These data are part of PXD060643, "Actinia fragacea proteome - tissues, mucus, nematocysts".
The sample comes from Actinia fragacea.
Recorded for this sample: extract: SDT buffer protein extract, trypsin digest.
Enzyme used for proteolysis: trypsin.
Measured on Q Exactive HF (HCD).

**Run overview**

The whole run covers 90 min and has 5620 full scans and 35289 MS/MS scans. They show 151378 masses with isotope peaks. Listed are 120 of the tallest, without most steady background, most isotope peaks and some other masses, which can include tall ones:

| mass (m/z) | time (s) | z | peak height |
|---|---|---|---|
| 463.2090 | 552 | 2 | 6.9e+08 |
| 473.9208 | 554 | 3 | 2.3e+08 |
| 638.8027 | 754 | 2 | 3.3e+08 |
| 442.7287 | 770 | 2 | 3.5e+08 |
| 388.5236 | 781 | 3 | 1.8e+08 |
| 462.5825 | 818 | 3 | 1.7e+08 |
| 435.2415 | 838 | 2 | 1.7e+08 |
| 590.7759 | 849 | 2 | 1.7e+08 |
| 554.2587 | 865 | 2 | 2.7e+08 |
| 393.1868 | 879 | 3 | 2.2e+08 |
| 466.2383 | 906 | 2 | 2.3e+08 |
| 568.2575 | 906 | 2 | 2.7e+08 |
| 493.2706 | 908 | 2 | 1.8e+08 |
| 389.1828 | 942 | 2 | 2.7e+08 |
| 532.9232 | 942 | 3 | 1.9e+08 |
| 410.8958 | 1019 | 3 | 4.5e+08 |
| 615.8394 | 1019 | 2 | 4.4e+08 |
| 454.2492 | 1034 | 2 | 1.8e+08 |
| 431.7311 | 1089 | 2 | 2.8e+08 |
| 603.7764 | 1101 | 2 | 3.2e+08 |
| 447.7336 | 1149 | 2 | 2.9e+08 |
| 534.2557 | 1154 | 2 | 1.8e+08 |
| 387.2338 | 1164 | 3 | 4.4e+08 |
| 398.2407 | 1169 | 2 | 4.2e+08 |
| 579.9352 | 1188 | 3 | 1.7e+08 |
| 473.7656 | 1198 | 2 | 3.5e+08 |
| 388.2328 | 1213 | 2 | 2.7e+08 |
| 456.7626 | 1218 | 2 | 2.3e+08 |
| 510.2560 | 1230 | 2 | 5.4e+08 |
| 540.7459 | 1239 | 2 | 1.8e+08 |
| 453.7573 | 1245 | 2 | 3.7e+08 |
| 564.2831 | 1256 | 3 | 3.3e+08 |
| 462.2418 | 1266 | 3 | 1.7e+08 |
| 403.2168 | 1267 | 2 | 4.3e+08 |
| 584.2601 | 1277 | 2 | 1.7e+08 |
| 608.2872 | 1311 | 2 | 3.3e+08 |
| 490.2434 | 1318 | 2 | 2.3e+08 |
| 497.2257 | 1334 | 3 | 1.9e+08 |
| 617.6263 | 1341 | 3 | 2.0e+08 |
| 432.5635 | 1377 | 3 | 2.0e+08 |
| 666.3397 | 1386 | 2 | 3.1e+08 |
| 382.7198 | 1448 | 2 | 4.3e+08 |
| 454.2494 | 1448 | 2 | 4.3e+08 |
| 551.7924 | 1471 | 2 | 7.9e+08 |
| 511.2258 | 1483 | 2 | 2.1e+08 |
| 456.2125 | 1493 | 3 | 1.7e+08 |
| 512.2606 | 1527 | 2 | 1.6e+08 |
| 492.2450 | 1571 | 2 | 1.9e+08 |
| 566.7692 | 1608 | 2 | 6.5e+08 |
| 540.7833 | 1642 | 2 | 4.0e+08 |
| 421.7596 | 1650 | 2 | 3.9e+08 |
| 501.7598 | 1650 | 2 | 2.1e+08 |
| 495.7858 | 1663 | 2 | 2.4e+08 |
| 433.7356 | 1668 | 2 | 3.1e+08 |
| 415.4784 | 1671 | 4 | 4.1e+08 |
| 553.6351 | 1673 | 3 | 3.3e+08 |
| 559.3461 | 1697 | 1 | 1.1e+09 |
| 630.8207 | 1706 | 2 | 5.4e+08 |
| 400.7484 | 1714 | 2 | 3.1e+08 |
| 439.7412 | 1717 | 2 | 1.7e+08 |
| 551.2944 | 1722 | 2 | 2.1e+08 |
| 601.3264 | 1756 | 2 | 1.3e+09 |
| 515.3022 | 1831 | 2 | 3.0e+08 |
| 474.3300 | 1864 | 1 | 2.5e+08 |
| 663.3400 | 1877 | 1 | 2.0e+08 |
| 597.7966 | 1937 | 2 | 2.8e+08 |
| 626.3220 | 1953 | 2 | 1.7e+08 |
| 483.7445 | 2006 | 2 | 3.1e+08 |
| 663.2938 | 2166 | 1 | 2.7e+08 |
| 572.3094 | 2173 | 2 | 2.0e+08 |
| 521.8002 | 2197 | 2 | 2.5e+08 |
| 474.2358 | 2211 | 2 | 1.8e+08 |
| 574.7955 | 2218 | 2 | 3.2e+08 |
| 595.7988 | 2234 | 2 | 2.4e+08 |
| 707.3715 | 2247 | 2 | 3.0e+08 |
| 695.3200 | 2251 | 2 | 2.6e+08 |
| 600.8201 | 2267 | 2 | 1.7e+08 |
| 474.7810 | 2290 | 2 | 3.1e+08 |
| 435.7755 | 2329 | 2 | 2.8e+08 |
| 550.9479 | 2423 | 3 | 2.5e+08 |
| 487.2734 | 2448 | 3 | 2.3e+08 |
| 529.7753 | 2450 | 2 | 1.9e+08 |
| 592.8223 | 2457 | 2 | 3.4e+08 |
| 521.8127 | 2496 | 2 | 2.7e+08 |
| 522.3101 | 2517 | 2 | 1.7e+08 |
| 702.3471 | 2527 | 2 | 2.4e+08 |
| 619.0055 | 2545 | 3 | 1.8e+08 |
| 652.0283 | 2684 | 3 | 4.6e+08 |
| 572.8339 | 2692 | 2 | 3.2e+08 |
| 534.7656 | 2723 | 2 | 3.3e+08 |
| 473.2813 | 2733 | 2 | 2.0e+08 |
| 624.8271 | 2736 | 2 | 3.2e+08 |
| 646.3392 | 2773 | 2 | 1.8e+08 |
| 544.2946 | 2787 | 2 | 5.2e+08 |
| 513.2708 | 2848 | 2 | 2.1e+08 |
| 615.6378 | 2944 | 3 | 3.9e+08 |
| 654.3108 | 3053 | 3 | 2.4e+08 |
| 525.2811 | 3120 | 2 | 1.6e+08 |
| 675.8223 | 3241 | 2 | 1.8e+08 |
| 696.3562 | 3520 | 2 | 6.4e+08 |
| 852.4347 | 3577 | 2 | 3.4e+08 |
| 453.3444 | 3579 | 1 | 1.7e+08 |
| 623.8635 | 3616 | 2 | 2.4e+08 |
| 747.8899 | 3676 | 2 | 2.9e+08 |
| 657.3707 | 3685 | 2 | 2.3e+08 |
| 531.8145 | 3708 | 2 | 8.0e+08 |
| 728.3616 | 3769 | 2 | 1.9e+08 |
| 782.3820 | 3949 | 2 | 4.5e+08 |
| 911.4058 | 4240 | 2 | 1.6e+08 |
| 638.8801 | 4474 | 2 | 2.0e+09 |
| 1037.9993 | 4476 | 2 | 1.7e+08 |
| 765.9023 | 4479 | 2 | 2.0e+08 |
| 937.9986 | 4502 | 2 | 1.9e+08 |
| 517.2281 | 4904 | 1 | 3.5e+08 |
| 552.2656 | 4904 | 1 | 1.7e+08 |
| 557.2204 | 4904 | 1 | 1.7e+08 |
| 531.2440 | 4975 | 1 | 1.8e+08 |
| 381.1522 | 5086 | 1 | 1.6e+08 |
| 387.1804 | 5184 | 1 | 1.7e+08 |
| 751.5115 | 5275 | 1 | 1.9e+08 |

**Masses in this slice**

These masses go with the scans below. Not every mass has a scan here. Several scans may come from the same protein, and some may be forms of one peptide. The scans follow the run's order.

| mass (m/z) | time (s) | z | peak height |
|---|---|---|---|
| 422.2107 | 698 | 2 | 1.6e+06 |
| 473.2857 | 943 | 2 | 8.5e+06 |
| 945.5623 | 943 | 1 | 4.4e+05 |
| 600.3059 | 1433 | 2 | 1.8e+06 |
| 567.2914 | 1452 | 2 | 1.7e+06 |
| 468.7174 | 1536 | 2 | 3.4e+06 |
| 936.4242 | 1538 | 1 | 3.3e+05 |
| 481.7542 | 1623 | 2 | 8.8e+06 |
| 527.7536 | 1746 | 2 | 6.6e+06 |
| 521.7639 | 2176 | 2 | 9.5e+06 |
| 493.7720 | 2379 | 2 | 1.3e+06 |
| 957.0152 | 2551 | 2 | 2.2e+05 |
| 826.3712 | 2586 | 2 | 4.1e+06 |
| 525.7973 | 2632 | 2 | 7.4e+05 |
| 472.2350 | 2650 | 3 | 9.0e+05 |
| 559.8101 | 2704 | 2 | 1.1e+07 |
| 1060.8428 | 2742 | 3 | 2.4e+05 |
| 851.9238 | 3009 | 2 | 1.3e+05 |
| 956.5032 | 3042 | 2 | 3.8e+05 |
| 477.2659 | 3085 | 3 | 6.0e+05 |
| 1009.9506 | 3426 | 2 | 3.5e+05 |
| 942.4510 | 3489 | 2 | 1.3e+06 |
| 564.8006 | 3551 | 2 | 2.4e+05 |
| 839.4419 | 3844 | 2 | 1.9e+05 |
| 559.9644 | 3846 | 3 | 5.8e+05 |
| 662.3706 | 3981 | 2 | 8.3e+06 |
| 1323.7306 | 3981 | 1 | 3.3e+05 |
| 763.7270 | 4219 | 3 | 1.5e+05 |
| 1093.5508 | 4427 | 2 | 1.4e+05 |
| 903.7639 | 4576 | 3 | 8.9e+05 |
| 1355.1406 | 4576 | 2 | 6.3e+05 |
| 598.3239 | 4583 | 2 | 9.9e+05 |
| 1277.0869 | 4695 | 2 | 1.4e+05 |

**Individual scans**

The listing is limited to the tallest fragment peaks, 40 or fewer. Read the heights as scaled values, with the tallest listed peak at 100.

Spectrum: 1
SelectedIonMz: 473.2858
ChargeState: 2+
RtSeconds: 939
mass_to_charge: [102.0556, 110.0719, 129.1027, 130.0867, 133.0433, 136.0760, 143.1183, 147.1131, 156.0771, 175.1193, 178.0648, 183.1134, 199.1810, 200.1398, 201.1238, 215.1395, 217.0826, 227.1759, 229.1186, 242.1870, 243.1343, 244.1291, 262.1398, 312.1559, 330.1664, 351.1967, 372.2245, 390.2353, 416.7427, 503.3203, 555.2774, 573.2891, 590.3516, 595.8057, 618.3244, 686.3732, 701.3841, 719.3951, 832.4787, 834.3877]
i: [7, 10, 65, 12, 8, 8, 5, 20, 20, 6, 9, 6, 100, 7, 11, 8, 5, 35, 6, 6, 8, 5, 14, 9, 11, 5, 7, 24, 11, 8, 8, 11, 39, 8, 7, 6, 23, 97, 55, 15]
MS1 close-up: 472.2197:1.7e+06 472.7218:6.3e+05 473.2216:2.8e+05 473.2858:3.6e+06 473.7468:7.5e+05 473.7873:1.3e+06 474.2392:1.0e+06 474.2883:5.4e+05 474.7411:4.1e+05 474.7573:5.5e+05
What each peak is:
| m/z | ion |
|---|---|
| 199.1810 | a2 |
| 719.3951 | y6 |
| 129.1027 | y1-H2O |
| 832.4787 | y7 |
| 590.3516 | y5 |
| 227.1759 | b2 |
| 390.2353 | y3 |
| 701.3841 | y6-H2O |
| 147.1131 | y1 |
| 262.1398 | y2 |
| 130.0867 | y1-NH3 |
| 201.1238 | SI internal |
| 416.7427 | y7^2+ |
| 330.1664 | LES internal |
| 312.1559 | LES-H2O internal |
| 215.1395 | LE-CO internal |
| 243.1343 | LE internal |
| 503.3203 | y4 |
| 102.0556 | E immonium |
| 372.2245 | y3-H2O |
| 242.1870 | IK internal |
| 183.1134 | SI-H2O internal |
| 351.1967 | y6-H2O^2+ |
| 244.1291 | y2-H2O |
| 217.0826 | ES internal |
Rank 1: ILESIKDK
Posterior probability: 0.99
From: Cytochrome c oxidase subunit 5A, mitochondrial (LOC116286447, A0A6P8GZ86, Actinia tenebrosa)

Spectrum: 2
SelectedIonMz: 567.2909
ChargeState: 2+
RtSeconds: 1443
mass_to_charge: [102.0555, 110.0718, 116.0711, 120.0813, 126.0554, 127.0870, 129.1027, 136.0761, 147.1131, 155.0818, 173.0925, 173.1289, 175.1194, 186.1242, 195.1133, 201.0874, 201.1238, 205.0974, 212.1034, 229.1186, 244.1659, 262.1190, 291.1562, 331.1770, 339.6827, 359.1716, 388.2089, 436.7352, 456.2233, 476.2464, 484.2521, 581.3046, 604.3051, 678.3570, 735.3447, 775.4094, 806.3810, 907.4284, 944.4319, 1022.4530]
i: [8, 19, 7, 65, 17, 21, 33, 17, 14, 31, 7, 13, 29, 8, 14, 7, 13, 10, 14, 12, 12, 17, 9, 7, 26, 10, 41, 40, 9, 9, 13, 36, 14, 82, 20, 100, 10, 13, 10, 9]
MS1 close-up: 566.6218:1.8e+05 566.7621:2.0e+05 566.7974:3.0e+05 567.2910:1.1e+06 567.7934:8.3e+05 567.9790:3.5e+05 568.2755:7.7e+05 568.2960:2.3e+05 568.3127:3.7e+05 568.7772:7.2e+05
What each peak is:
| m/z | ion |
|---|---|
| 775.4094 | y7 |
| 678.3570 | y6 |
| 120.0813 | F immonium |
| 388.2089 | y7^2+ |
| 436.7352 | y8^2+ |
| 581.3046 | y5 |
| 155.0818 | GP internal |
| 175.1194 | y1 |
| 339.6827 | y6^2+ |
| 127.0870 | GP-CO internal |
| 262.1190 | b3 |
| 195.1133 | PP internal |
| 212.1034 | GGP internal |
| 484.2521 | y4 |
| 205.0974 | b2 |
| 359.1716 | b4 |
| 291.1562 | y5^2+ |
| 456.2233 | b5 |
| 331.1770 | a4 |
Rank 1: FGGPPPPPPDR
Posterior probability: 0.99
From: Basic proline-rich protein-like (LOC116296730, A0A6P8I7J9, Actinia tenebrosa)

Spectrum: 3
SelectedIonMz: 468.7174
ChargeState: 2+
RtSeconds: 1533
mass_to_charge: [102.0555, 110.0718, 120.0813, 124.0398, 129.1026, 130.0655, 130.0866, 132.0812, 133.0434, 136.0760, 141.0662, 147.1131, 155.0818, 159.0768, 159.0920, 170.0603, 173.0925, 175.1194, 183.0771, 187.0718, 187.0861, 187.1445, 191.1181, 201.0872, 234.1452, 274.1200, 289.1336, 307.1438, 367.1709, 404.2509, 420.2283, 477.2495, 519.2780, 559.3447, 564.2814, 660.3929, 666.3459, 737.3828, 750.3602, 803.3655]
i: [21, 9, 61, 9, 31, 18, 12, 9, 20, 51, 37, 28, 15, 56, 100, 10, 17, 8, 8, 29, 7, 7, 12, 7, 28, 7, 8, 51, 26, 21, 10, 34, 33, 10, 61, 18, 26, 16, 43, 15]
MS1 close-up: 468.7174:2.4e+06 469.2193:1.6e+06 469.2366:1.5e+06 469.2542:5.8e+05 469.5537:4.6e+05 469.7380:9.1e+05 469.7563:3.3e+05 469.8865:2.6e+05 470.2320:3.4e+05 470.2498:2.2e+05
What each peak is:
| m/z | ion |
|---|---|
| 159.0920 | W immonium |
| 564.2814 | y5 |
| 159.0768 | a2 |
| 307.1438 | y2 |
| 750.3602 | y6 |
| 477.2495 | y4 |
| 129.1026 | y1-H2O |
| 187.0718 | b2 |
| 147.1131 | y1 |
| 367.1709 | y6-NH3^2+ |
| 102.0555 | E immonium |
| 133.0434 | C(cam) immonium |
| 130.0866 | y1-NH3 |
| 420.2283 | y3 |
| 289.1336 | y2-H2O |
| 274.1200 | WS internal |
Rank 1: GEWSGLC[+57.0215]K
Posterior probability: 0.99
From: 40S ribosomal protein S12 (LOC116295914, A0A6P8HWH4, Actinia tenebrosa)

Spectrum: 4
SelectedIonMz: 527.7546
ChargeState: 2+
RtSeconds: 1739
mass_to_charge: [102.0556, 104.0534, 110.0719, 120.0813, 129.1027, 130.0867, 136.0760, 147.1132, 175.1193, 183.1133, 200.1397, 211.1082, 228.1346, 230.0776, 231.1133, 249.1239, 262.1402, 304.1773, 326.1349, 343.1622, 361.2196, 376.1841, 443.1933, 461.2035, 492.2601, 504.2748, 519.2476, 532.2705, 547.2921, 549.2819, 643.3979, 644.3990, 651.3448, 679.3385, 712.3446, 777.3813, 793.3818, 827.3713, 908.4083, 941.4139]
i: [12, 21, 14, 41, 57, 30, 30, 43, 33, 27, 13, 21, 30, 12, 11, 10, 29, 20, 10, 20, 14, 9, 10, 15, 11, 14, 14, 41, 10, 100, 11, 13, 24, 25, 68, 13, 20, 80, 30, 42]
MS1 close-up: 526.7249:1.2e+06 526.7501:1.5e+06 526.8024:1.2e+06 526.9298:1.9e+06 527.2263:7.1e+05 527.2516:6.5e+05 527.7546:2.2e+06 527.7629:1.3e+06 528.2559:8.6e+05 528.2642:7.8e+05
What each peak is:
| m/z | ion |
|---|---|
| 549.2819 | y5 |
| 827.3713 | y7 |
| 712.3446 | y6 |
| 941.4139 | y8 |
| 175.1193 | y1 |
| 228.1346 | b2 |
| 136.0760 | Y immonium |
| 104.0534 | M immonium |
| 211.1082 | b2-NH3 |
| 343.1622 | b3 |
| 361.2196 | y3 |
| 200.1397 | a2 |
| 230.0776 | ND internal |
| 492.2601 | y4 |
| 326.1349 | b3-NH3 |
Rank 1: LNDYGMSVR
Posterior probability: 0.99
From: Cytochrome c oxidase subunit 5A, mitochondrial (LOC116286447, A0A6P8GZ86, Actinia tenebrosa)

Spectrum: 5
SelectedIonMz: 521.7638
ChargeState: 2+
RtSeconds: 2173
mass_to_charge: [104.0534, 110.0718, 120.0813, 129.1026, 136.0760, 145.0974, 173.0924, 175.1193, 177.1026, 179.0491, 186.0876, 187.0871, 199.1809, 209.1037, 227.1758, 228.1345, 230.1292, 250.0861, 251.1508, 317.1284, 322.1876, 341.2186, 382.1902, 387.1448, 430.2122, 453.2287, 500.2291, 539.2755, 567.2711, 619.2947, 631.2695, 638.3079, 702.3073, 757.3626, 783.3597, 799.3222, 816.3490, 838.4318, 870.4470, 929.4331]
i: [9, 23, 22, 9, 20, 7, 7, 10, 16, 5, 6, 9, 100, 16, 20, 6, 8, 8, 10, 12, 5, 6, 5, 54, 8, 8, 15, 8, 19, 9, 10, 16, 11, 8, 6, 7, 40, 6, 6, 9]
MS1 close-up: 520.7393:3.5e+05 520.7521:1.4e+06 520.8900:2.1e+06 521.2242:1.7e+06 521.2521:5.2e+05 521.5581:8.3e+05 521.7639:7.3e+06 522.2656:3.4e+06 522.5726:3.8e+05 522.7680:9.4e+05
What each peak is:
| m/z | ion |
|---|---|
| 199.1809 | a2 |
| 387.1448 | y3 |
| 816.3490 | y7 |
| 110.0718 | H immonium |
| 227.1758 | b2 |
| 209.1037 | HA internal |
| 500.2291 | y4 |
| 317.1284 | NAM internal |
| 702.3073 | y6 |
| 251.1508 | LH internal |
| 631.2695 | y5 |
| 104.0534 | M immonium |
| 929.4331 | y8 |
| 430.2122 | INAM internal |
| 453.2287 | AMLH internal |
| 250.0861 | y2 |
| 799.3222 | y7-NH3 |
| 341.2186 | b3 |
| 186.0876 | NA internal |
| 228.1345 | IN internal |
| 382.1902 | MLH internal |
| 179.0491 | y1 |
| 322.1876 | LHA internal |
Rank 1: IINAMLHAC[+57.0215]
Posterior probability: 0.99
From: Cytochrome c oxidase subunit 5A, mitochondrial (LOC116286447, A0A6P8GZ86, Actinia tenebrosa)

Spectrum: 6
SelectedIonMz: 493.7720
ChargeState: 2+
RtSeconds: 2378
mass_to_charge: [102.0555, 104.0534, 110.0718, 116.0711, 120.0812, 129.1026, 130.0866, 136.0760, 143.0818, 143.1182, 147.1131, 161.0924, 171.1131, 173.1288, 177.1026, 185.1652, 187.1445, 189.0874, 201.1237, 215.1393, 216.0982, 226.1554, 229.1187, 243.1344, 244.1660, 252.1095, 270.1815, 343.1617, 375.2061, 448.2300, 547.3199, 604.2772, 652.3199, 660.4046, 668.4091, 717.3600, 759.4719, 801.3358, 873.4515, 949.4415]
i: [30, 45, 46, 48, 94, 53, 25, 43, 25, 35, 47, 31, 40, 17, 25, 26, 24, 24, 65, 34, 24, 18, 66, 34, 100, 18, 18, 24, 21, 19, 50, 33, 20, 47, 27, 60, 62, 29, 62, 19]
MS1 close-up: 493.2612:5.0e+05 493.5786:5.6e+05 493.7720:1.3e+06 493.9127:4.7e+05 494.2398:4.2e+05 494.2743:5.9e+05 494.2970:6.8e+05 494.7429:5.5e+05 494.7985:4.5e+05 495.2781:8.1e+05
What each peak is:
| m/z | ion |
|---|---|
| 244.1660 | y2 |
| 873.4515 | y8 |
| 717.3600 | y6 |
| 129.1026 | y1-H2O |
| 147.1131 | y1 |
| 104.0534 | M immonium |
| 171.1131 | b2 |
| 143.1182 | a2 |
| 604.2772 | y5 |
| 130.0866 | y1-NH3 |
| 343.1617 | LND internal |
| 375.2061 | y3 |
| 226.1554 | y2-H2O |
| 270.1815 | b3 |
Rank 1: LGVLNDMPK
Posterior probability: 0.99
From: NADH dehydrogenase [ubiquinone] 1 alpha subcomplex subunit 5-like (LOC116286644, A0A6P8H8H6, Actinia tenebrosa)

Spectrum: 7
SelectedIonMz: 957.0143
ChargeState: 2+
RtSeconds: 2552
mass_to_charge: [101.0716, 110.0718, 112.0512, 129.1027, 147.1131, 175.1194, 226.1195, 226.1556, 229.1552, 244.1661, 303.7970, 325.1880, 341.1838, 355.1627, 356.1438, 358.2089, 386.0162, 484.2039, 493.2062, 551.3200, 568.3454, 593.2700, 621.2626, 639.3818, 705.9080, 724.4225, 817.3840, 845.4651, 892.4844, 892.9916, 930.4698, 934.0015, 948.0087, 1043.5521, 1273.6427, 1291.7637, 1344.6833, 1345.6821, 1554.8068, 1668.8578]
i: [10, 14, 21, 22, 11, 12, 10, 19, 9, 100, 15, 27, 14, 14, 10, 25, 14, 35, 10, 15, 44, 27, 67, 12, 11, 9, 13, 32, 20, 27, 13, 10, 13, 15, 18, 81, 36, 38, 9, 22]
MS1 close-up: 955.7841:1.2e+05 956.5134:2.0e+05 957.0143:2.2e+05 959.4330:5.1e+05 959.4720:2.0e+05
What each peak is: no ion series assigned
Rank 1: unassigned

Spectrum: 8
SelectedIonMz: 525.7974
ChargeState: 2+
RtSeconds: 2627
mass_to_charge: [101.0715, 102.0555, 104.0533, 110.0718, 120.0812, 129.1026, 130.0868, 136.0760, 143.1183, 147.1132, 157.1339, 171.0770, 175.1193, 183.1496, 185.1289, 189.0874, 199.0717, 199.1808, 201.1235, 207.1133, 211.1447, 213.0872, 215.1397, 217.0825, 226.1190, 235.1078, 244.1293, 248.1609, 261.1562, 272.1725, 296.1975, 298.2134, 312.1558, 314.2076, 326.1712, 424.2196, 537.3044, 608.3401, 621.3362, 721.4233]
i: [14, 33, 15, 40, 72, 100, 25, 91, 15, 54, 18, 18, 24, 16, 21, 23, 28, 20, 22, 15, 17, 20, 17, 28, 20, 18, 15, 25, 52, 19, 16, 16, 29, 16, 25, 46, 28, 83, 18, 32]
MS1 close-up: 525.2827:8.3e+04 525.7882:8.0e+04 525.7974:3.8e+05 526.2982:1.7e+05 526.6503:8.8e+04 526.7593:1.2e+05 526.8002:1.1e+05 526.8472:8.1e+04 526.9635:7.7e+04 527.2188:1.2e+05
What each peak is:
| m/z | ion |
|---|---|
| 129.1026 | y1-H2O |
| 136.0760 | Y immonium |
| 608.3401 | y5 |
| 147.1132 | y1 |
| 261.1562 | y2 |
| 424.2196 | y3 |
| 102.0555 | a1 |
| 721.4233 | y6 |
| 312.1558 | b3-H2O |
| 217.0825 | b2 |
| 537.3044 | y4 |
| 199.0717 | b2-H2O |
| 130.0868 | y1-NH3 |
| 189.0874 | a2 |
| 201.1235 | SL internal |
| 185.1289 | IA internal |
| 157.1339 | IA-CO internal |
| 298.2134 | LIA internal |
| 296.1975 | SLI-H2O internal |
| 314.2076 | SLI internal |
| 244.1293 | y2-NH3 |
Rank 1: ESLIALYNK
Posterior probability: 0.99
From: NADH dehydrogenase [ubiquinone] 1 alpha subcomplex subunit 5-like (LOC116286644, A0A6P8H8H6, Actinia tenebrosa)

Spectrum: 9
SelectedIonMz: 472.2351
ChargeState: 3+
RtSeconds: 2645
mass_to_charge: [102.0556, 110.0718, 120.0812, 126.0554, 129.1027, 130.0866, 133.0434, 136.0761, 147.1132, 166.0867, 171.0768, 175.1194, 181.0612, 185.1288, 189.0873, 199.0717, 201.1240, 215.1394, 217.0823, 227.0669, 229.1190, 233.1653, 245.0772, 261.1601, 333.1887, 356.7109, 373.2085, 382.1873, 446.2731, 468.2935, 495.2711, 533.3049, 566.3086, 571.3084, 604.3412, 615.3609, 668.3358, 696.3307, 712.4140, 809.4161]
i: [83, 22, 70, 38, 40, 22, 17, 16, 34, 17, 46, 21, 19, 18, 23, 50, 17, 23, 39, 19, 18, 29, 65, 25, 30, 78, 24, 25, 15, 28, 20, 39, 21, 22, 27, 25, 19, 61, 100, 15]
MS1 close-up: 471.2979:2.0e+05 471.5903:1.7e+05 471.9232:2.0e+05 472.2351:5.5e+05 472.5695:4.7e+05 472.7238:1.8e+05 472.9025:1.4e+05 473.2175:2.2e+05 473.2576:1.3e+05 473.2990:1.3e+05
What each peak is:
| m/z | ion |
|---|---|
| 712.4140 | y6 |
| 102.0556 | a1 |
| 356.7109 | y6^2+ |
| 120.0812 | F immonium |
| 245.0772 | ED internal |
| 199.0717 | b2-H2O |
| 129.1027 | y1-H2O |
| 217.0823 | b2 |
| 147.1132 | y1 |
| 468.2935 | y4 |
| 615.3609 | y5 |
| 382.1873 | PFH internal |
| 189.0873 | a2 |
| 110.0718 | H immonium |
| 130.0866 | y1-NH3 |
| 566.3086 | PFHLA internal |
| 495.2711 | LPFH internal |
| 227.0669 | ED-H2O internal |
| 185.1288 | LA internal |
| 201.1240 | y2-NH3 |
Rank 1: ESEDELPFHLAK
Posterior probability: 0.90
From: UDP-N-acetylglucosamine diphosphorylase (LOC116307866, A0A6P8J369, Actinia tenebrosa)

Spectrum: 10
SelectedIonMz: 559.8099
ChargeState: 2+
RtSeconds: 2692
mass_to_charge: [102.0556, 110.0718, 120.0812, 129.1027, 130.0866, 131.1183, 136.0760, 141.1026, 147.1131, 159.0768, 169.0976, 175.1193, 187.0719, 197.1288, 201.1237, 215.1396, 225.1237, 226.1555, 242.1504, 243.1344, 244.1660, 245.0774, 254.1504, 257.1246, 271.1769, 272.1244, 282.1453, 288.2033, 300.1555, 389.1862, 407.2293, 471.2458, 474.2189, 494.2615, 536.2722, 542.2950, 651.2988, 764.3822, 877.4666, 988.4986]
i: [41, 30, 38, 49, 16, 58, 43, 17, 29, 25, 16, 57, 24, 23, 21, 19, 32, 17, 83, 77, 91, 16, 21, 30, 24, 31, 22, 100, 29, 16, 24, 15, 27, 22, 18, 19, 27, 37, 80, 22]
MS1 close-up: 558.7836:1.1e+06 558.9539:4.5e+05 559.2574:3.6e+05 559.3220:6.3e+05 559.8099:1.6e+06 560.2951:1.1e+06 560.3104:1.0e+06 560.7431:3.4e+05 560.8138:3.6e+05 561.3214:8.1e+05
What each peak is:
| m/z | ion |
|---|---|
| 244.1660 | y2 |
| 242.1504 | b2 |
| 877.4666 | y7 |
| 129.1027 | y1-H2O |
| 136.0760 | Y immonium |
| 102.0556 | E immonium |
| 764.3822 | y6 |
| 225.1237 | b2-NH3 |
| 147.1131 | y1 |
| 651.2988 | y5 |
| 407.2293 | y3 |
| 494.2615 | y8-H2O^2+ |
| 988.4986 | y8-NH3 |
| 536.2722 | y4 |
| 226.1555 | y2-H2O |
| 130.0866 | y1-NH3 |
| 471.2458 | LLDE internal |
Rank 1: IQLLDEYPK
Posterior probability: 0.99
From: 60S acidic ribosomal protein P0 (LOC116299765, A0A6P8IEL0, Actinia tenebrosa)

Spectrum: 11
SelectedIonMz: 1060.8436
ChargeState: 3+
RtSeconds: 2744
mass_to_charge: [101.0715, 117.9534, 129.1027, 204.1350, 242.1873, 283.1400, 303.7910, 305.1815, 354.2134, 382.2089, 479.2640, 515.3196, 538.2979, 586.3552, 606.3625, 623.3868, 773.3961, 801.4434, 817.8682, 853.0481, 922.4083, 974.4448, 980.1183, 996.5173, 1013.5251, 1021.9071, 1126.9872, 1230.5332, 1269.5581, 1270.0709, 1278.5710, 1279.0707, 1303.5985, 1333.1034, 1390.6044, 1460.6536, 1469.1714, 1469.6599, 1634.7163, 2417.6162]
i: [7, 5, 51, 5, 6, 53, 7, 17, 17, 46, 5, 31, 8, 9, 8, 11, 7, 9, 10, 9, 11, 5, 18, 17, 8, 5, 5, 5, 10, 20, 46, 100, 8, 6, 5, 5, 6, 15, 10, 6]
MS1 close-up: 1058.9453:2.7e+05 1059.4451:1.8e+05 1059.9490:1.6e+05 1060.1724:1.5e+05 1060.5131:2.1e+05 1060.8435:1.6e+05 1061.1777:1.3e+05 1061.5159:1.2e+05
What each peak is: no ion series assigned
Rank 1: none found

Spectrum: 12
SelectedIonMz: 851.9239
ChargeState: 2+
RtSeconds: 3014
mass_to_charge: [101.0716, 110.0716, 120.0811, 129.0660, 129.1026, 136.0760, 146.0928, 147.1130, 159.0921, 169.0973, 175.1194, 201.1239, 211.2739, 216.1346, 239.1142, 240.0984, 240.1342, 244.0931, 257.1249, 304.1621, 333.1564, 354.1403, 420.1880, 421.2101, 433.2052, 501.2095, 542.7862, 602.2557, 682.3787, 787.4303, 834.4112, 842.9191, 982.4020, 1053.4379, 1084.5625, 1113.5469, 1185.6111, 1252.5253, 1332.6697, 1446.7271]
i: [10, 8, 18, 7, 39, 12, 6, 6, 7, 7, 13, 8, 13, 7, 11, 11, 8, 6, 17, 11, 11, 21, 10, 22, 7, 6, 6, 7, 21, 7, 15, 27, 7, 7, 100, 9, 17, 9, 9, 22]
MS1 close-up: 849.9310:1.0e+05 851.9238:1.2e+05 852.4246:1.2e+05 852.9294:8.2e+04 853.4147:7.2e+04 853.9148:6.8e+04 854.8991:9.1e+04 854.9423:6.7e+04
What each peak is:
| m/z | ion |
|---|---|
| 1084.5625 | y9 |
| 842.9191 | precursor-H2O^2+ |
| 1446.7271 | y12 |
| 354.1403 | b3-NH3 |
| 120.0811 | F immonium |
| 1185.6111 | y10 |
| 257.1249 | b2 |
| 175.1194 | y1 |
| 304.1621 | y2 |
| 240.0984 | b2-NH3 |
| 239.1142 | b2-H2O |
| 101.0716 | a1 |
| 1332.6697 | y11 |
| 169.0973 | PA internal |
| 602.2557 | b5-NH3 |
| 787.4303 | y6 |
| 433.2052 | y3 |
| 501.2095 | b4-NH3 |
| 542.7862 | y9^2+ |
Rank 1: QQNFTPAEQLIEER
Posterior probability: 0.99
From: Pericentriolar material 1 protein-like isoform X1 (LOC116292407, A0A6P8HI87, Actinia tenebrosa)

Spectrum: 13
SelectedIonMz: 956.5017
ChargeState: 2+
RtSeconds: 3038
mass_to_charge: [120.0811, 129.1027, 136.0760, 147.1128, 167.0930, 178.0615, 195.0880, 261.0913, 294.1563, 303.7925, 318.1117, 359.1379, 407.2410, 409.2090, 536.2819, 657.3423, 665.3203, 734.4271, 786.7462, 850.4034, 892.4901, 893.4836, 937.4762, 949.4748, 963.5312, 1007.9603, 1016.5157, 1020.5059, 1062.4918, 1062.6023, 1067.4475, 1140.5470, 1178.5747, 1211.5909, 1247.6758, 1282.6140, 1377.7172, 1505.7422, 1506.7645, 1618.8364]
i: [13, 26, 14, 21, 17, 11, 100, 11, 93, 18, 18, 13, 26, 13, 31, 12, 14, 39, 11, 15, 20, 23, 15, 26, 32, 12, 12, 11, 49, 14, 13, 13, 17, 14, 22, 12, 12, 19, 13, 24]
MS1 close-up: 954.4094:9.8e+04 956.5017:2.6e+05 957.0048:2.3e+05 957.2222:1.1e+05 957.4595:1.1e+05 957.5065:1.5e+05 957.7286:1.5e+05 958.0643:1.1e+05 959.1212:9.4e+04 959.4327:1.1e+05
What each peak is:
| m/z | ion |
|---|---|
| 195.0880 | b2 |
| 294.1563 | b3 |
| 734.4271 | y6 |
| 963.5312 | y9 |
| 536.2819 | b5 |
| 407.2410 | b4 |
| 129.1027 | y1-H2O |
| 949.4748 | b9 |
| 1618.8364 | y15 |
| 1247.6758 | y12 |
| 147.1128 | y1 |
| 892.4901 | y8 |
| 1505.7422 | y14 |
| 167.0930 | a2 |
| 1178.5747 | b12 |
| 850.4034 | b8 |
| 665.3203 | b6 |
| 1062.6023 | y10 |
| 120.0811 | F immonium |
| 1020.5059 | b10 |
Rank 1: GHVIEEGQVAGTPMFLVK
Posterior probability: 0.99
From: Translation elongation factor 2-like (LOC116294198, A0A6P8HY58, Actinia tenebrosa)

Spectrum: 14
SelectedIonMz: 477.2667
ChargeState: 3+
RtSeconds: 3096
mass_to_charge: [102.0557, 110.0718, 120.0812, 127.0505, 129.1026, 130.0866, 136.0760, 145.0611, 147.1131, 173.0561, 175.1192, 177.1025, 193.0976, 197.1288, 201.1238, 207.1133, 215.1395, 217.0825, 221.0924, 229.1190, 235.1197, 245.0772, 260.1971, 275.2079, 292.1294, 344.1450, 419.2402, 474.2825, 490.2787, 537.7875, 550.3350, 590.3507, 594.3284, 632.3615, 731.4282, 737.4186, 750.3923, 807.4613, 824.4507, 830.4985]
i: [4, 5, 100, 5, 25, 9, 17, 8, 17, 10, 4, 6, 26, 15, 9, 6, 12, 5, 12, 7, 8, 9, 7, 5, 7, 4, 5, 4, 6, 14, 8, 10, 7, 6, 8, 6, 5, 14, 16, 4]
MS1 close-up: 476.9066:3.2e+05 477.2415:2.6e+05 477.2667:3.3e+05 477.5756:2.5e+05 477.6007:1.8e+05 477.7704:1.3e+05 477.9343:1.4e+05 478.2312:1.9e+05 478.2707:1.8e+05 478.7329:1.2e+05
What each peak is:
| m/z | ion |
|---|---|
| 129.1026 | y1-H2O |
| 147.1131 | y1 |
| 537.7875 | y9^2+ |
| 215.1395 | a2 |
| 130.0866 | y1-NH3 |
| 731.4282 | y6 |
| 594.3284 | y10^2+ |
| 260.1971 | y2 |
| 632.3615 | y5 |
| 102.0557 | a1 |
| 830.4985 | y7 |
Rank 1: ELIDEVVKDEIK
Posterior probability: 0.99
From: Uncharacterized protein LOC116294035 (LOC116294035, A0A6P8HQN2, Actinia tenebrosa)

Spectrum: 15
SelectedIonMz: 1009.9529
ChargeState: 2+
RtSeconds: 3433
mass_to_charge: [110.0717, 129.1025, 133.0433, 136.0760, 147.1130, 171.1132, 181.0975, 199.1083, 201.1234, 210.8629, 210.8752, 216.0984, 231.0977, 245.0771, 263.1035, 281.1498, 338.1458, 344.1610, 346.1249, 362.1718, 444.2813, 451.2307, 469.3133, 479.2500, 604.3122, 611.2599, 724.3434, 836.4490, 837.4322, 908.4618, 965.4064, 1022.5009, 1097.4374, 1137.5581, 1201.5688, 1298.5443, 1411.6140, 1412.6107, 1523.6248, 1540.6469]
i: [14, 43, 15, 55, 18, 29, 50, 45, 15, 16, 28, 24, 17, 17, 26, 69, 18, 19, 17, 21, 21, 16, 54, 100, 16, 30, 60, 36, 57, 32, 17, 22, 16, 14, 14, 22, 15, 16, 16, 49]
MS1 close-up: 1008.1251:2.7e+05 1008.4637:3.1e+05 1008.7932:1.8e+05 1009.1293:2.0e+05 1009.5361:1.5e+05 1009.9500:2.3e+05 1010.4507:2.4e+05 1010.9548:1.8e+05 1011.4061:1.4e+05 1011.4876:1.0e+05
What each peak is:
| m/z | ion |
|---|---|
| 479.2500 | y4 |
| 281.1498 | y2 |
| 724.3434 | b6 |
| 837.4322 | b7 |
| 136.0760 | Y immonium |
| 181.0975 | PT-H2O internal |
| 1540.6469 | b13 |
| 199.1083 | PT internal |
| 908.4618 | b8 |
| 611.2599 | b5 |
| 171.1132 | PT-CO internal |
| 1022.5009 | b9 |
| 362.1718 | PTY internal |
| 344.1610 | PTY-H2O internal |
| 338.1458 | b3 |
| 245.0771 | DE internal |
| 451.2307 | b4 |
| 1412.6107 | b12 13C |
| 1523.6248 | b13-NH3 |
| 1411.6140 | b12 |
| 133.0433 | C(cam) immonium |
| 110.0717 | H immonium |
Rank 1: EAHLC[+57.0215]ILANNC[+57.0215]DEPTYV
Posterior probability: 0.98
From: 40S ribosomal protein S12 (LOC116295914, A0A6P8HWH4, Actinia tenebrosa)

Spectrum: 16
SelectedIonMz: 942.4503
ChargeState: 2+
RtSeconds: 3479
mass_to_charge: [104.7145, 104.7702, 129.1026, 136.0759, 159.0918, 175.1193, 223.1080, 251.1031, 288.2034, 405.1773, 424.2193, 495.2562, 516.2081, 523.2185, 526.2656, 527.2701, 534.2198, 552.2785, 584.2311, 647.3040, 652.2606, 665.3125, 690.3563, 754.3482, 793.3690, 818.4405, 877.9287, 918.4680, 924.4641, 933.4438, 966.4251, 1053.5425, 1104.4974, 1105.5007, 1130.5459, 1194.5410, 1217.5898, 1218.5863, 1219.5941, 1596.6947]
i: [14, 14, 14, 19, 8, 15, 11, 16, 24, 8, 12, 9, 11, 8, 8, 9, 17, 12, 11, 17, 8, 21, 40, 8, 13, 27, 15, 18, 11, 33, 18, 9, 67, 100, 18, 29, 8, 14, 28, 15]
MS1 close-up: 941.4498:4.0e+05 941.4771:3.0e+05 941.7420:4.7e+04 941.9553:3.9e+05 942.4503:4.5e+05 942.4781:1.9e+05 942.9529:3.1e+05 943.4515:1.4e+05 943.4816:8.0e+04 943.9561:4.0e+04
What each peak is:
| m/z | ion |
|---|---|
| 690.3563 | y5 |
| 933.4438 | precursor-H2O^2+ |
| 1194.5410 | b10 |
| 288.2034 | y2 |
| 136.0759 | Y immonium |
| 1130.5459 | y9 |
| 966.4251 | b8 |
| 918.4680 | y7 |
| 175.1193 | y1 |
| 877.9287 | y14^2+ |
| 1596.6947 | b13 |
| 159.0918 | W immonium |
| 754.3482 | b6 |
Rank 1: EAYFSRPDIDSWELR
Posterior probability: 0.90
From: Cytochrome c oxidase subunit 5A, mitochondrial (LOC116286447, A0A6P8GZ86, Actinia tenebrosa)

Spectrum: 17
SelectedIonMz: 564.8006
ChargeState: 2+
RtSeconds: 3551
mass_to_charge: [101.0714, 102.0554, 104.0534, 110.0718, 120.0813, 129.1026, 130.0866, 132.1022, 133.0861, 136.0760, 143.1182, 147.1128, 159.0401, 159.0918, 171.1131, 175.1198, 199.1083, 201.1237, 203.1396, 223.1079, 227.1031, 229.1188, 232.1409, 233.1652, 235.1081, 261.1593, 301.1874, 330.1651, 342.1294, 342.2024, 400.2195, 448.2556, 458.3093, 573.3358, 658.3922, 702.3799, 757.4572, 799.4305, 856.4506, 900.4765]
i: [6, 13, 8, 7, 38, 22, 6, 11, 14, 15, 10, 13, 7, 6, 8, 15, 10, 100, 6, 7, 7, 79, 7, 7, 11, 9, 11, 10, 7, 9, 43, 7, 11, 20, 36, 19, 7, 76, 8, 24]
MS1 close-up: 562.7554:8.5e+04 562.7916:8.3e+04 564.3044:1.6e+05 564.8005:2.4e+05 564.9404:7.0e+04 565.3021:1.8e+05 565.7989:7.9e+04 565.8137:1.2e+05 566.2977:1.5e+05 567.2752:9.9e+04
What each peak is:
| m/z | ion |
|---|---|
| 201.1237 | a2 |
| 229.1188 | b2 |
| 799.4305 | y7 |
| 400.2195 | y7^2+ |
| 900.4765 | y8 |
| 573.3358 | y5 |
| 702.3799 | y6 |
| 175.1198 | y1 |
| 102.0554 | E immonium |
| 458.3093 | y4 |
| 199.1083 | TP internal |
| 143.1182 | LG-CO internal |
| 330.1651 | b3 |
| 342.2024 | DLL internal |
| 171.1131 | LG internal |
| 232.1409 | y2 |
| 342.1294 | PED internal |
| 227.1031 | PE internal |
Rank 1: DITPEDLLGR
Posterior probability: 0.99
From: 60S acidic ribosomal protein P0 (LOC116299765, A0A6P8IEL0, Actinia tenebrosa)

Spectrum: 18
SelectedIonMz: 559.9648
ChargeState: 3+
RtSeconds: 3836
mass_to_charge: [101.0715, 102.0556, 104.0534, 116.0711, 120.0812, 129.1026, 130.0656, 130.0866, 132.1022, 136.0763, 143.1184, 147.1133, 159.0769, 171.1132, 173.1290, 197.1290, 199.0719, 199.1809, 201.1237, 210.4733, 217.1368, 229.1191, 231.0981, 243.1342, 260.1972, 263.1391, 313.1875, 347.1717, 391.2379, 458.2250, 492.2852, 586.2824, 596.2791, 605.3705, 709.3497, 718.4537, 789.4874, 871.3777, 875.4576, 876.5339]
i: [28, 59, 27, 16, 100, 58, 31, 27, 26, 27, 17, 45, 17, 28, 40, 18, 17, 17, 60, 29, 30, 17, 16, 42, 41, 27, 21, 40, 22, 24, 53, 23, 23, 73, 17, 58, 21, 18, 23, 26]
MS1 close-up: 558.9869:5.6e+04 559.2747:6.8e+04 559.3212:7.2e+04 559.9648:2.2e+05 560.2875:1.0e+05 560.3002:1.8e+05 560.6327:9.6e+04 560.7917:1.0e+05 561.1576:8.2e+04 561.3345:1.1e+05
What each peak is:
| m/z | ion |
|---|---|
| 605.3705 | y5 |
| 102.0556 | E immonium |
| 129.1026 | y1-H2O |
| 718.4537 | y6 |
| 492.2852 | y4 |
| 147.1133 | y1 |
| 260.1972 | y2 |
| 130.0866 | y1-NH3 |
| 104.0534 | M immonium |
| 458.2250 | b4 |
| 586.2824 | b6 |
| 391.2379 | y3 |
| 789.4874 | y7 |
| 871.3777 | b9-H2O |
Rank 1: DDKVGASESALLTMLK
Posterior probability: 0.99
From: 60S acidic ribosomal protein P0 (LOC116299765, A0A6P8IEL0, Actinia tenebrosa)

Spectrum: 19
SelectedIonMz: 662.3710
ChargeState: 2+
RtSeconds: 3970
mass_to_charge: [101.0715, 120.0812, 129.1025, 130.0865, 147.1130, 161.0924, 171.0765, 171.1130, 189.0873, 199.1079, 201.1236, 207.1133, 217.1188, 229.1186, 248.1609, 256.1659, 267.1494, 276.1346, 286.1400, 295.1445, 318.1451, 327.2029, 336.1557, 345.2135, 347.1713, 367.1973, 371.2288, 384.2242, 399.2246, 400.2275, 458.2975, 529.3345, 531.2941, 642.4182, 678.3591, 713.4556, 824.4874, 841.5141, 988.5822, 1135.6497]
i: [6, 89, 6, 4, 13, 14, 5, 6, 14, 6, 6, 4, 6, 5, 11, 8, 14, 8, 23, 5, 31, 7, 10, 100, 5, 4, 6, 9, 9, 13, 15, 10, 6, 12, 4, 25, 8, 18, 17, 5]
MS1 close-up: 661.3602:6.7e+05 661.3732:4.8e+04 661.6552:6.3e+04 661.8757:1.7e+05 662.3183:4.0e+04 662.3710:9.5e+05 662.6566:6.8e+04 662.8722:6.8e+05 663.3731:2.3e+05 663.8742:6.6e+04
What each peak is:
| m/z | ion |
|---|---|
| 345.2135 | y3 |
| 120.0812 | F immonium |
| 318.1451 | b3-H2O |
| 713.4556 | y7 |
| 841.5141 | y8 |
| 988.5822 | y9 |
| 458.2975 | y4 |
| 267.1494 | FF-CO internal |
| 161.0924 | a2 |
| 189.0873 | b2 |
| 147.1130 | y1 |
| 642.4182 | y6 |
| 248.1609 | y2 |
| 529.3345 | y5 |
| 336.1557 | b3 |
| 384.2242 | QALA internal |
| 276.1346 | FQ internal |
| 824.4874 | y8-NH3 |
| 256.1659 | ALA internal |
| 327.2029 | y3-H2O |
| 171.1130 | PT-CO internal |
| 129.1025 | y1-H2O |
| 101.0715 | Q immonium |
| 199.1079 | PT internal |
| 1135.6497 | y10 |
| 171.0765 | b2-H2O |
| 295.1445 | FF internal |
| 347.1713 | FQA internal |
| 130.0865 | y1-NH3 |
Rank 1: TSFFQALAIPTK
Posterior probability: 0.99
From: 60S acidic ribosomal protein P0 (LOC116299765, A0A6P8IEL0, Actinia tenebrosa)

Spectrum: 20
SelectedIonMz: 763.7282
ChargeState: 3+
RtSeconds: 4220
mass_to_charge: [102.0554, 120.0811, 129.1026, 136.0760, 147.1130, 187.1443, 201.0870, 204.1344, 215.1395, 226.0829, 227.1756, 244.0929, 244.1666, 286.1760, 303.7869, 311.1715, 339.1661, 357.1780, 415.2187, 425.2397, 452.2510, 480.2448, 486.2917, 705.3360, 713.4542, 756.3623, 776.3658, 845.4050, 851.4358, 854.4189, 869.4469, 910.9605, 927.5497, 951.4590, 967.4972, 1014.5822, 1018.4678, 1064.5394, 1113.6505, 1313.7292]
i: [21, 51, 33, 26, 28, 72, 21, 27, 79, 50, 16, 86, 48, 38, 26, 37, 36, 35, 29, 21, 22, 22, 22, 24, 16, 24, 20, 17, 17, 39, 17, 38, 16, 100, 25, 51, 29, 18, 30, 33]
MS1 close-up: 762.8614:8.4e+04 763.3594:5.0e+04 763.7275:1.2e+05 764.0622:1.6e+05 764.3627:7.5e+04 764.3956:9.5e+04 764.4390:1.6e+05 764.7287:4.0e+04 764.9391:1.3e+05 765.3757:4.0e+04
What each peak is:
| m/z | ion |
|---|---|
| 951.4590 | y8 |
| 244.0929 | b2 |
| 215.1395 | TI internal |
| 187.1443 | TI-CO internal |
| 120.0811 | F immonium |
| 226.0829 | b2-H2O |
| 339.1661 | b3-H2O |
| 357.1780 | b3 |
| 129.1026 | y1-H2O |
| 147.1130 | y1 |
| 204.1344 | y2 |
| 452.2510 | b4-H2O |
| 480.2448 | y4 |
| 102.0554 | a1 |
| 1064.5394 | y9 |
| 845.4050 | y14-NH3^2+ |
| 227.1756 | II internal |
Rank 1: ENIILFEQHTIPC[+57.0215]LTFEGK
Posterior probability: 0.90
From: UDP-N-acetylglucosamine diphosphorylase (LOC116307866, A0A6P8J369, Actinia tenebrosa)

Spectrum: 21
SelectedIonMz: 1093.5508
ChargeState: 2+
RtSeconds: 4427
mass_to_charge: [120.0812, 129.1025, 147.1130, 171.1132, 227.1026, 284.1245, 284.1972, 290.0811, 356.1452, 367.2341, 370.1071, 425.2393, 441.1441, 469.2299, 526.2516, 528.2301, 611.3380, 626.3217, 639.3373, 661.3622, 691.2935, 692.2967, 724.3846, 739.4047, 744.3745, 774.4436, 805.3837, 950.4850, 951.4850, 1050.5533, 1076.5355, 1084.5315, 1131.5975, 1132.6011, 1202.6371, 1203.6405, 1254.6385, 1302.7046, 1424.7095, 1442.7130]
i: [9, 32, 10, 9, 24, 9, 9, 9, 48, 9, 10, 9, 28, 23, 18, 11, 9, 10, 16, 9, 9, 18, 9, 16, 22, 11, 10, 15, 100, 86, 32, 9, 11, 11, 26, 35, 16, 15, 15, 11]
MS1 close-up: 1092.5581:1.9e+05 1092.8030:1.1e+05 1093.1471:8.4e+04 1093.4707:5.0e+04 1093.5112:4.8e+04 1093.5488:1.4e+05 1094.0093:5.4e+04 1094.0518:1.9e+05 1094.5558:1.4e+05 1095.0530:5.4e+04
What each peak is:
| m/z | ion |
|---|---|
| 744.3745 | y7 |
| 1254.6385 | b11 |
| 1424.7095 | b13-H2O |
| 1442.7130 | b13 |
| 1084.5315 | b9 |
| 290.0811 | b2 |
Rank 1: EC[+57.0215]KPVIDELGISTPEELGIS
Posterior probability: 0.60
From: Cytochrome c oxidase subunit 5A, mitochondrial (LOC116286447, A0A6P8GZ86, Actinia tenebrosa), if the peptide is right

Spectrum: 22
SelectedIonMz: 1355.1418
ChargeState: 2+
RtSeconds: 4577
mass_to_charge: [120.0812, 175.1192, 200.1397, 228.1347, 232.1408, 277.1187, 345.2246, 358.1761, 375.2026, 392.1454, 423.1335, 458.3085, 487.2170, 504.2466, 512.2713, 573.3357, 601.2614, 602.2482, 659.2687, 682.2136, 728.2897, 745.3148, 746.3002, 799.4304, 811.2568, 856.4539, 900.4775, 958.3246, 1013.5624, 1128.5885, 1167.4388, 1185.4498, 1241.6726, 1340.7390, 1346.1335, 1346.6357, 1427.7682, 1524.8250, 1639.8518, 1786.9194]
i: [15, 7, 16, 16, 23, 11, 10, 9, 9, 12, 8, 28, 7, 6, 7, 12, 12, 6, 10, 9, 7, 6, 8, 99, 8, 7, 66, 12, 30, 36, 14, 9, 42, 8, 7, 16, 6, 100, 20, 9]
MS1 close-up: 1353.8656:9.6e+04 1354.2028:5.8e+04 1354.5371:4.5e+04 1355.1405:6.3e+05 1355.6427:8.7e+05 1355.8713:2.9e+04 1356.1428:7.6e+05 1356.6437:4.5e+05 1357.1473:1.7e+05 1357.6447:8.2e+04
Relative to scan 17, this peptide measures about 1580.68 Da heavier. The peaks in common include scan 17's y1, y2, y4, y5, y7 and y8.
What each peak is:
| m/z | ion |
|---|---|
| 1524.8250 | y14 |
| 799.4304 | y7 |
| 900.4775 | y8 |
| 1241.6726 | y11 |
| 1128.5885 | y10 |
| 1013.5624 | y9 |
| 458.3085 | y4 |
| 232.1408 | y2 |
| 1639.8518 | y15 |
| 1346.6357 | precursor-NH3^2+ |
| 200.1397 | a2 |
| 228.1347 | b2 |
| 120.0812 | F immonium |
| 1167.4388 | b10-H2O |
| 573.3357 | y5 |
| 392.1454 | FED internal |
| 601.2614 | b5-H2O |
| 277.1187 | FE internal |
| 345.2246 | y3 |
| 659.2687 | b6-NH3 |
| 375.2026 | b3 |
| 1185.4498 | b10 |
| 358.1761 | b3-NH3 |
| 1786.9194 | y16 |
| 423.1335 | C[+57.0215]FD internal |
| 1340.7390 | y12 |
| 746.3002 | b7-NH3 |
| 487.2170 | b4-NH3 |
| 175.1192 | y1 |
| 1346.1335 | precursor-H2O^2+ |
| 512.2713 | PSVLD internal |
| 745.3148 | b7-H2O |
| 504.2466 | b4 |
| 1427.7682 | y13 |
| 602.2482 | b5-NH3 |
Rank 1: QVFEDGSC[+57.0215]FDPSVLDITPEDLLGR
Posterior probability: 0.99
From: 60S acidic ribosomal protein P0 (LOC116299765, A0A6P8IEL0, Actinia tenebrosa)

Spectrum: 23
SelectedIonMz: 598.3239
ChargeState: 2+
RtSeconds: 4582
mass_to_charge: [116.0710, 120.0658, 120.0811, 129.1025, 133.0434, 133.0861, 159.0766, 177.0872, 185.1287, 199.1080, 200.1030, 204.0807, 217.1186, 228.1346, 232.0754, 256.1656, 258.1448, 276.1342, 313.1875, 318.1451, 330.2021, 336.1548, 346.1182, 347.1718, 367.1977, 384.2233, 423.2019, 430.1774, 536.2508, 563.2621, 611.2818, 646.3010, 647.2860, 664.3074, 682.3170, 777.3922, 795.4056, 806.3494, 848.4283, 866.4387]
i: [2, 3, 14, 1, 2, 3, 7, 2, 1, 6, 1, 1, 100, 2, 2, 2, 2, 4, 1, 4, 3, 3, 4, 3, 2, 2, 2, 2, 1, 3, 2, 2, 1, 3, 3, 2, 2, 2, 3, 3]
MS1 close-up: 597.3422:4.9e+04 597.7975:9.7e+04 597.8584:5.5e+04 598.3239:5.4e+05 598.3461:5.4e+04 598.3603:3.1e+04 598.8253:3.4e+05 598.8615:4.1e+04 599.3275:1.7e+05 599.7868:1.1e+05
Relative to scan 19, the neutral mass is about 128.09 Da lighter. The peaks in common include scan 19's b3. Moved by the same mass: that scan's y2 to 120.0658 (y1 here), y3 to 217.1186 (y2 here), y4 to 330.2021 (y3 here).
What each peak is:
| m/z | ion |
|---|---|
| 217.1186 | y2 |
| 120.0811 | F immonium |
| 199.1080 | y2-H2O |
| 318.1451 | b3-H2O |
| 276.1342 | FQ internal |
| 682.3170 | b6 |
| 848.4283 | b8-H2O |
| 347.1718 | FQA internal |
| 664.3074 | b6-H2O |
| 336.1548 | b3 |
| 120.0658 | y1 |
| 330.2021 | y3 |
| 866.4387 | b8 |
| 795.4056 | b7 |
| 384.2233 | QALA internal |
| 423.2019 | FFQ internal |
| 256.1656 | ALA internal |
| 777.3922 | b7-H2O |
| 611.2818 | b5 |
| 313.1875 | QAL internal |
| 185.1287 | AL internal |
| 200.1030 | QA internal |
Rank 1: TSFFQALAIPT
Posterior probability: 0.99
From: 60S acidic ribosomal protein P0 (LOC116299765, A0A6P8IEL0, Actinia tenebrosa)

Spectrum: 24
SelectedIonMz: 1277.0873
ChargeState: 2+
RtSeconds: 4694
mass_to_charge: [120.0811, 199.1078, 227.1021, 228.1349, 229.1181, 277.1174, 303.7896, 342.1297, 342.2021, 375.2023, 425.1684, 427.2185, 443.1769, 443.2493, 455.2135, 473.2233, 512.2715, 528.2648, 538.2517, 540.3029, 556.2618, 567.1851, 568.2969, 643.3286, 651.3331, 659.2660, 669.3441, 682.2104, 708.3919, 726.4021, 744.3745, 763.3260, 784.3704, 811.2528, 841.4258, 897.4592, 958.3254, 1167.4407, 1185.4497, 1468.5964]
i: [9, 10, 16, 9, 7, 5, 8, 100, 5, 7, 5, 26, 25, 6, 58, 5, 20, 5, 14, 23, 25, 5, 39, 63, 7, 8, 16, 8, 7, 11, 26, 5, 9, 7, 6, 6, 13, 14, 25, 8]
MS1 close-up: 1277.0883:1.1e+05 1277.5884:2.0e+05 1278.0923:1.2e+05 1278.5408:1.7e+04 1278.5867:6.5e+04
Relative to scan 22, this peptide measures about 156.11 Da lighter. The peaks in common include that scan's b2, b3 and b10. Moved by the same mass: that scan's y7 to 643.3286 (y6 here), y8 to 744.3745 (y7 here).
What each peak is:
| m/z | ion |
|---|---|
| 342.1297 | PED internal |
| 643.3286 | y6 |
| 455.2135 | PEDL internal |
| 568.2969 | PEDLL internal |
| 744.3745 | y7 |
| 427.2185 | DITP internal |
| 1185.4497 | b10 |
| 443.1769 | TPED internal |
| 512.2715 | PSVLD internal |
| 1167.4407 | b10-H2O |
| 228.1349 | b2 |
| 120.0811 | F immonium |
| 1468.5964 | b13 |
| 659.2660 | b6-NH3 |
| 375.2023 | b3 |
| 443.2493 | LDIT internal |
| 342.2021 | LDI internal |
| 763.3260 | b7 |
| 528.2648 | y5-H2O |
Rank 1: QVFEDGSC[+57.0215]FDPSVLDITPEDLLG
Posterior probability: 0.90
From: 60S acidic ribosomal protein P0 (LOC116299765, A0A6P8IEL0, Actinia tenebrosa)

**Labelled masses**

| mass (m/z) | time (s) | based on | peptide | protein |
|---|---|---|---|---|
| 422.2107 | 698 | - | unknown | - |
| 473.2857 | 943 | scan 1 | ILESIKDK | Cytochrome c oxidase subunit 5A, mitochondrial (A0A6P8GZ86) |
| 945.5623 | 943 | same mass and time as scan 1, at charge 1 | ILESIKDK | Cytochrome c oxidase subunit 5A, mitochondrial (A0A6P8GZ86) |
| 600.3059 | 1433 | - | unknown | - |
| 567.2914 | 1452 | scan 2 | FGGPPPPPPDR | Basic proline-rich protein-like (A0A6P8I7J9) |
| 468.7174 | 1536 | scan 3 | GEWSGLC[+57.0215]K | 40S ribosomal protein S12 (A0A6P8HWH4) |
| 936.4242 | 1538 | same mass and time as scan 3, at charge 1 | GEWSGLC[+57.0215]K | 40S ribosomal protein S12 (A0A6P8HWH4) |
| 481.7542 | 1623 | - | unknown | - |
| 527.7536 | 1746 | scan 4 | LNDYGMSVR | Cytochrome c oxidase subunit 5A, mitochondrial (A0A6P8GZ86) |
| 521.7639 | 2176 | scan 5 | IINAMLHAC[+57.0215] | Cytochrome c oxidase subunit 5A, mitochondrial (A0A6P8GZ86) |
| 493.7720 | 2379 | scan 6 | LGVLNDMPK | NADH dehydrogenase [ubiquinone] 1 alpha subcomplex subunit 5-like (A0A6P8H8H6) |
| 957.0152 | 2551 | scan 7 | unknown | - |
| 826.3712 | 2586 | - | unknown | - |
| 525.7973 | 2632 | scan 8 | ESLIALYNK | NADH dehydrogenase [ubiquinone] 1 alpha subcomplex subunit 5-like (A0A6P8H8H6) |
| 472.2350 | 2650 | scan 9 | ESEDELPFHLAK | UDP-N-acetylglucosamine diphosphorylase (A0A6P8J369) |
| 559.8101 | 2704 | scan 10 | IQLLDEYPK | 60S acidic ribosomal protein P0 (A0A6P8IEL0) |
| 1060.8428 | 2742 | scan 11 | unknown | - |
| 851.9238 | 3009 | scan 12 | QQNFTPAEQLIEER | Pericentriolar material 1 protein-like isoform X1 (A0A6P8HI87) |
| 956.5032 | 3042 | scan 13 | GHVIEEGQVAGTPMFLVK | Translation elongation factor 2-like (A0A6P8HY58) |
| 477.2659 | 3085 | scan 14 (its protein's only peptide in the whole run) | ELIDEVVKDEIK | Uncharacterized protein LOC116294035 (A0A6P8HQN2) (rests on one peptide) |
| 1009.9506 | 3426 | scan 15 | EAHLC[+57.0215]ILANNC[+57.0215]DEPTYV | 40S ribosomal protein S12 (A0A6P8HWH4) |
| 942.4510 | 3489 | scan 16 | EAYFSRPDIDSWELR | Cytochrome c oxidase subunit 5A, mitochondrial (A0A6P8GZ86) |
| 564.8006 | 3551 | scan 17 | DITPEDLLGR | 60S acidic ribosomal protein P0 (A0A6P8IEL0) |
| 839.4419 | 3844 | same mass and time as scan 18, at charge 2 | DDKVGASESALLTMLK | 60S acidic ribosomal protein P0 (A0A6P8IEL0) |
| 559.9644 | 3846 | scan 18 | DDKVGASESALLTMLK | 60S acidic ribosomal protein P0 (A0A6P8IEL0) |
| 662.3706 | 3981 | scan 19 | TSFFQALAIPTK | 60S acidic ribosomal protein P0 (A0A6P8IEL0) |
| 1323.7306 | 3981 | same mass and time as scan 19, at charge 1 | TSFFQALAIPTK | 60S acidic ribosomal protein P0 (A0A6P8IEL0) |
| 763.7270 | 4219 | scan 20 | ENIILFEQHTIPC[+57.0215]LTFEGK | UDP-N-acetylglucosamine diphosphorylase (A0A6P8J369) |
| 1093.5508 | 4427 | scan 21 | EC[+57.0215]KPVIDELGISTPEELGIS (uncertain) | Cytochrome c oxidase subunit 5A, mitochondrial (A0A6P8GZ86), if the peptide is right |
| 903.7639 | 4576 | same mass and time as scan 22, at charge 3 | QVFEDGSC[+57.0215]FDPSVLDITPEDLLGR | 60S acidic ribosomal protein P0 (A0A6P8IEL0) |
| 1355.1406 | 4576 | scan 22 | QVFEDGSC[+57.0215]FDPSVLDITPEDLLGR | 60S acidic ribosomal protein P0 (A0A6P8IEL0) |
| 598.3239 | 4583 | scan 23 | TSFFQALAIPT | 60S acidic ribosomal protein P0 (A0A6P8IEL0) |
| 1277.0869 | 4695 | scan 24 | QVFEDGSC[+57.0215]FDPSVLDITPEDLLG | 60S acidic ribosomal protein P0 (A0A6P8IEL0) |

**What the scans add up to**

- Scans 1, 4, 5 and 16: 4 peptides of Cytochrome c oxidase subunit 5A, mitochondrial (LOC116286447, A0A6P8GZ86, Actinia tenebrosa). These scans cover residues 44-58, 75-83 and 86-102 of its 136 residues. Scan 21 may belong here too.
- Scans 3 and 15: 2 peptides of 40S ribosomal protein S12 (LOC116295914, A0A6P8HWH4, Actinia tenebrosa). These scans cover residues 53-69 and 93-100 of its 141 residues.
- Scans 6 and 8: 2 peptides of NADH dehydrogenase [ubiquinone] 1 alpha subcomplex subunit 5-like (LOC116286644, A0A6P8H8H6, Actinia tenebrosa). These scans cover residues 22-30 and 32-40 of its 116 residues.
- Scans 9 and 20: 2 peptides of UDP-N-acetylglucosamine diphosphorylase (LOC116307866, A0A6P8J369, Actinia tenebrosa). These scans cover residues 210-228 and 365-376 of its 529 residues.
- Scans 10, 17, 18, 19, 22, 23 and 24: 7 peptides of 60S acidic ribosomal protein P0 (LOC116299765, A0A6P8IEL0, Actinia tenebrosa). These scans cover residues 18-26, 135-146, 164-179 and 191-214 of its 317 residues.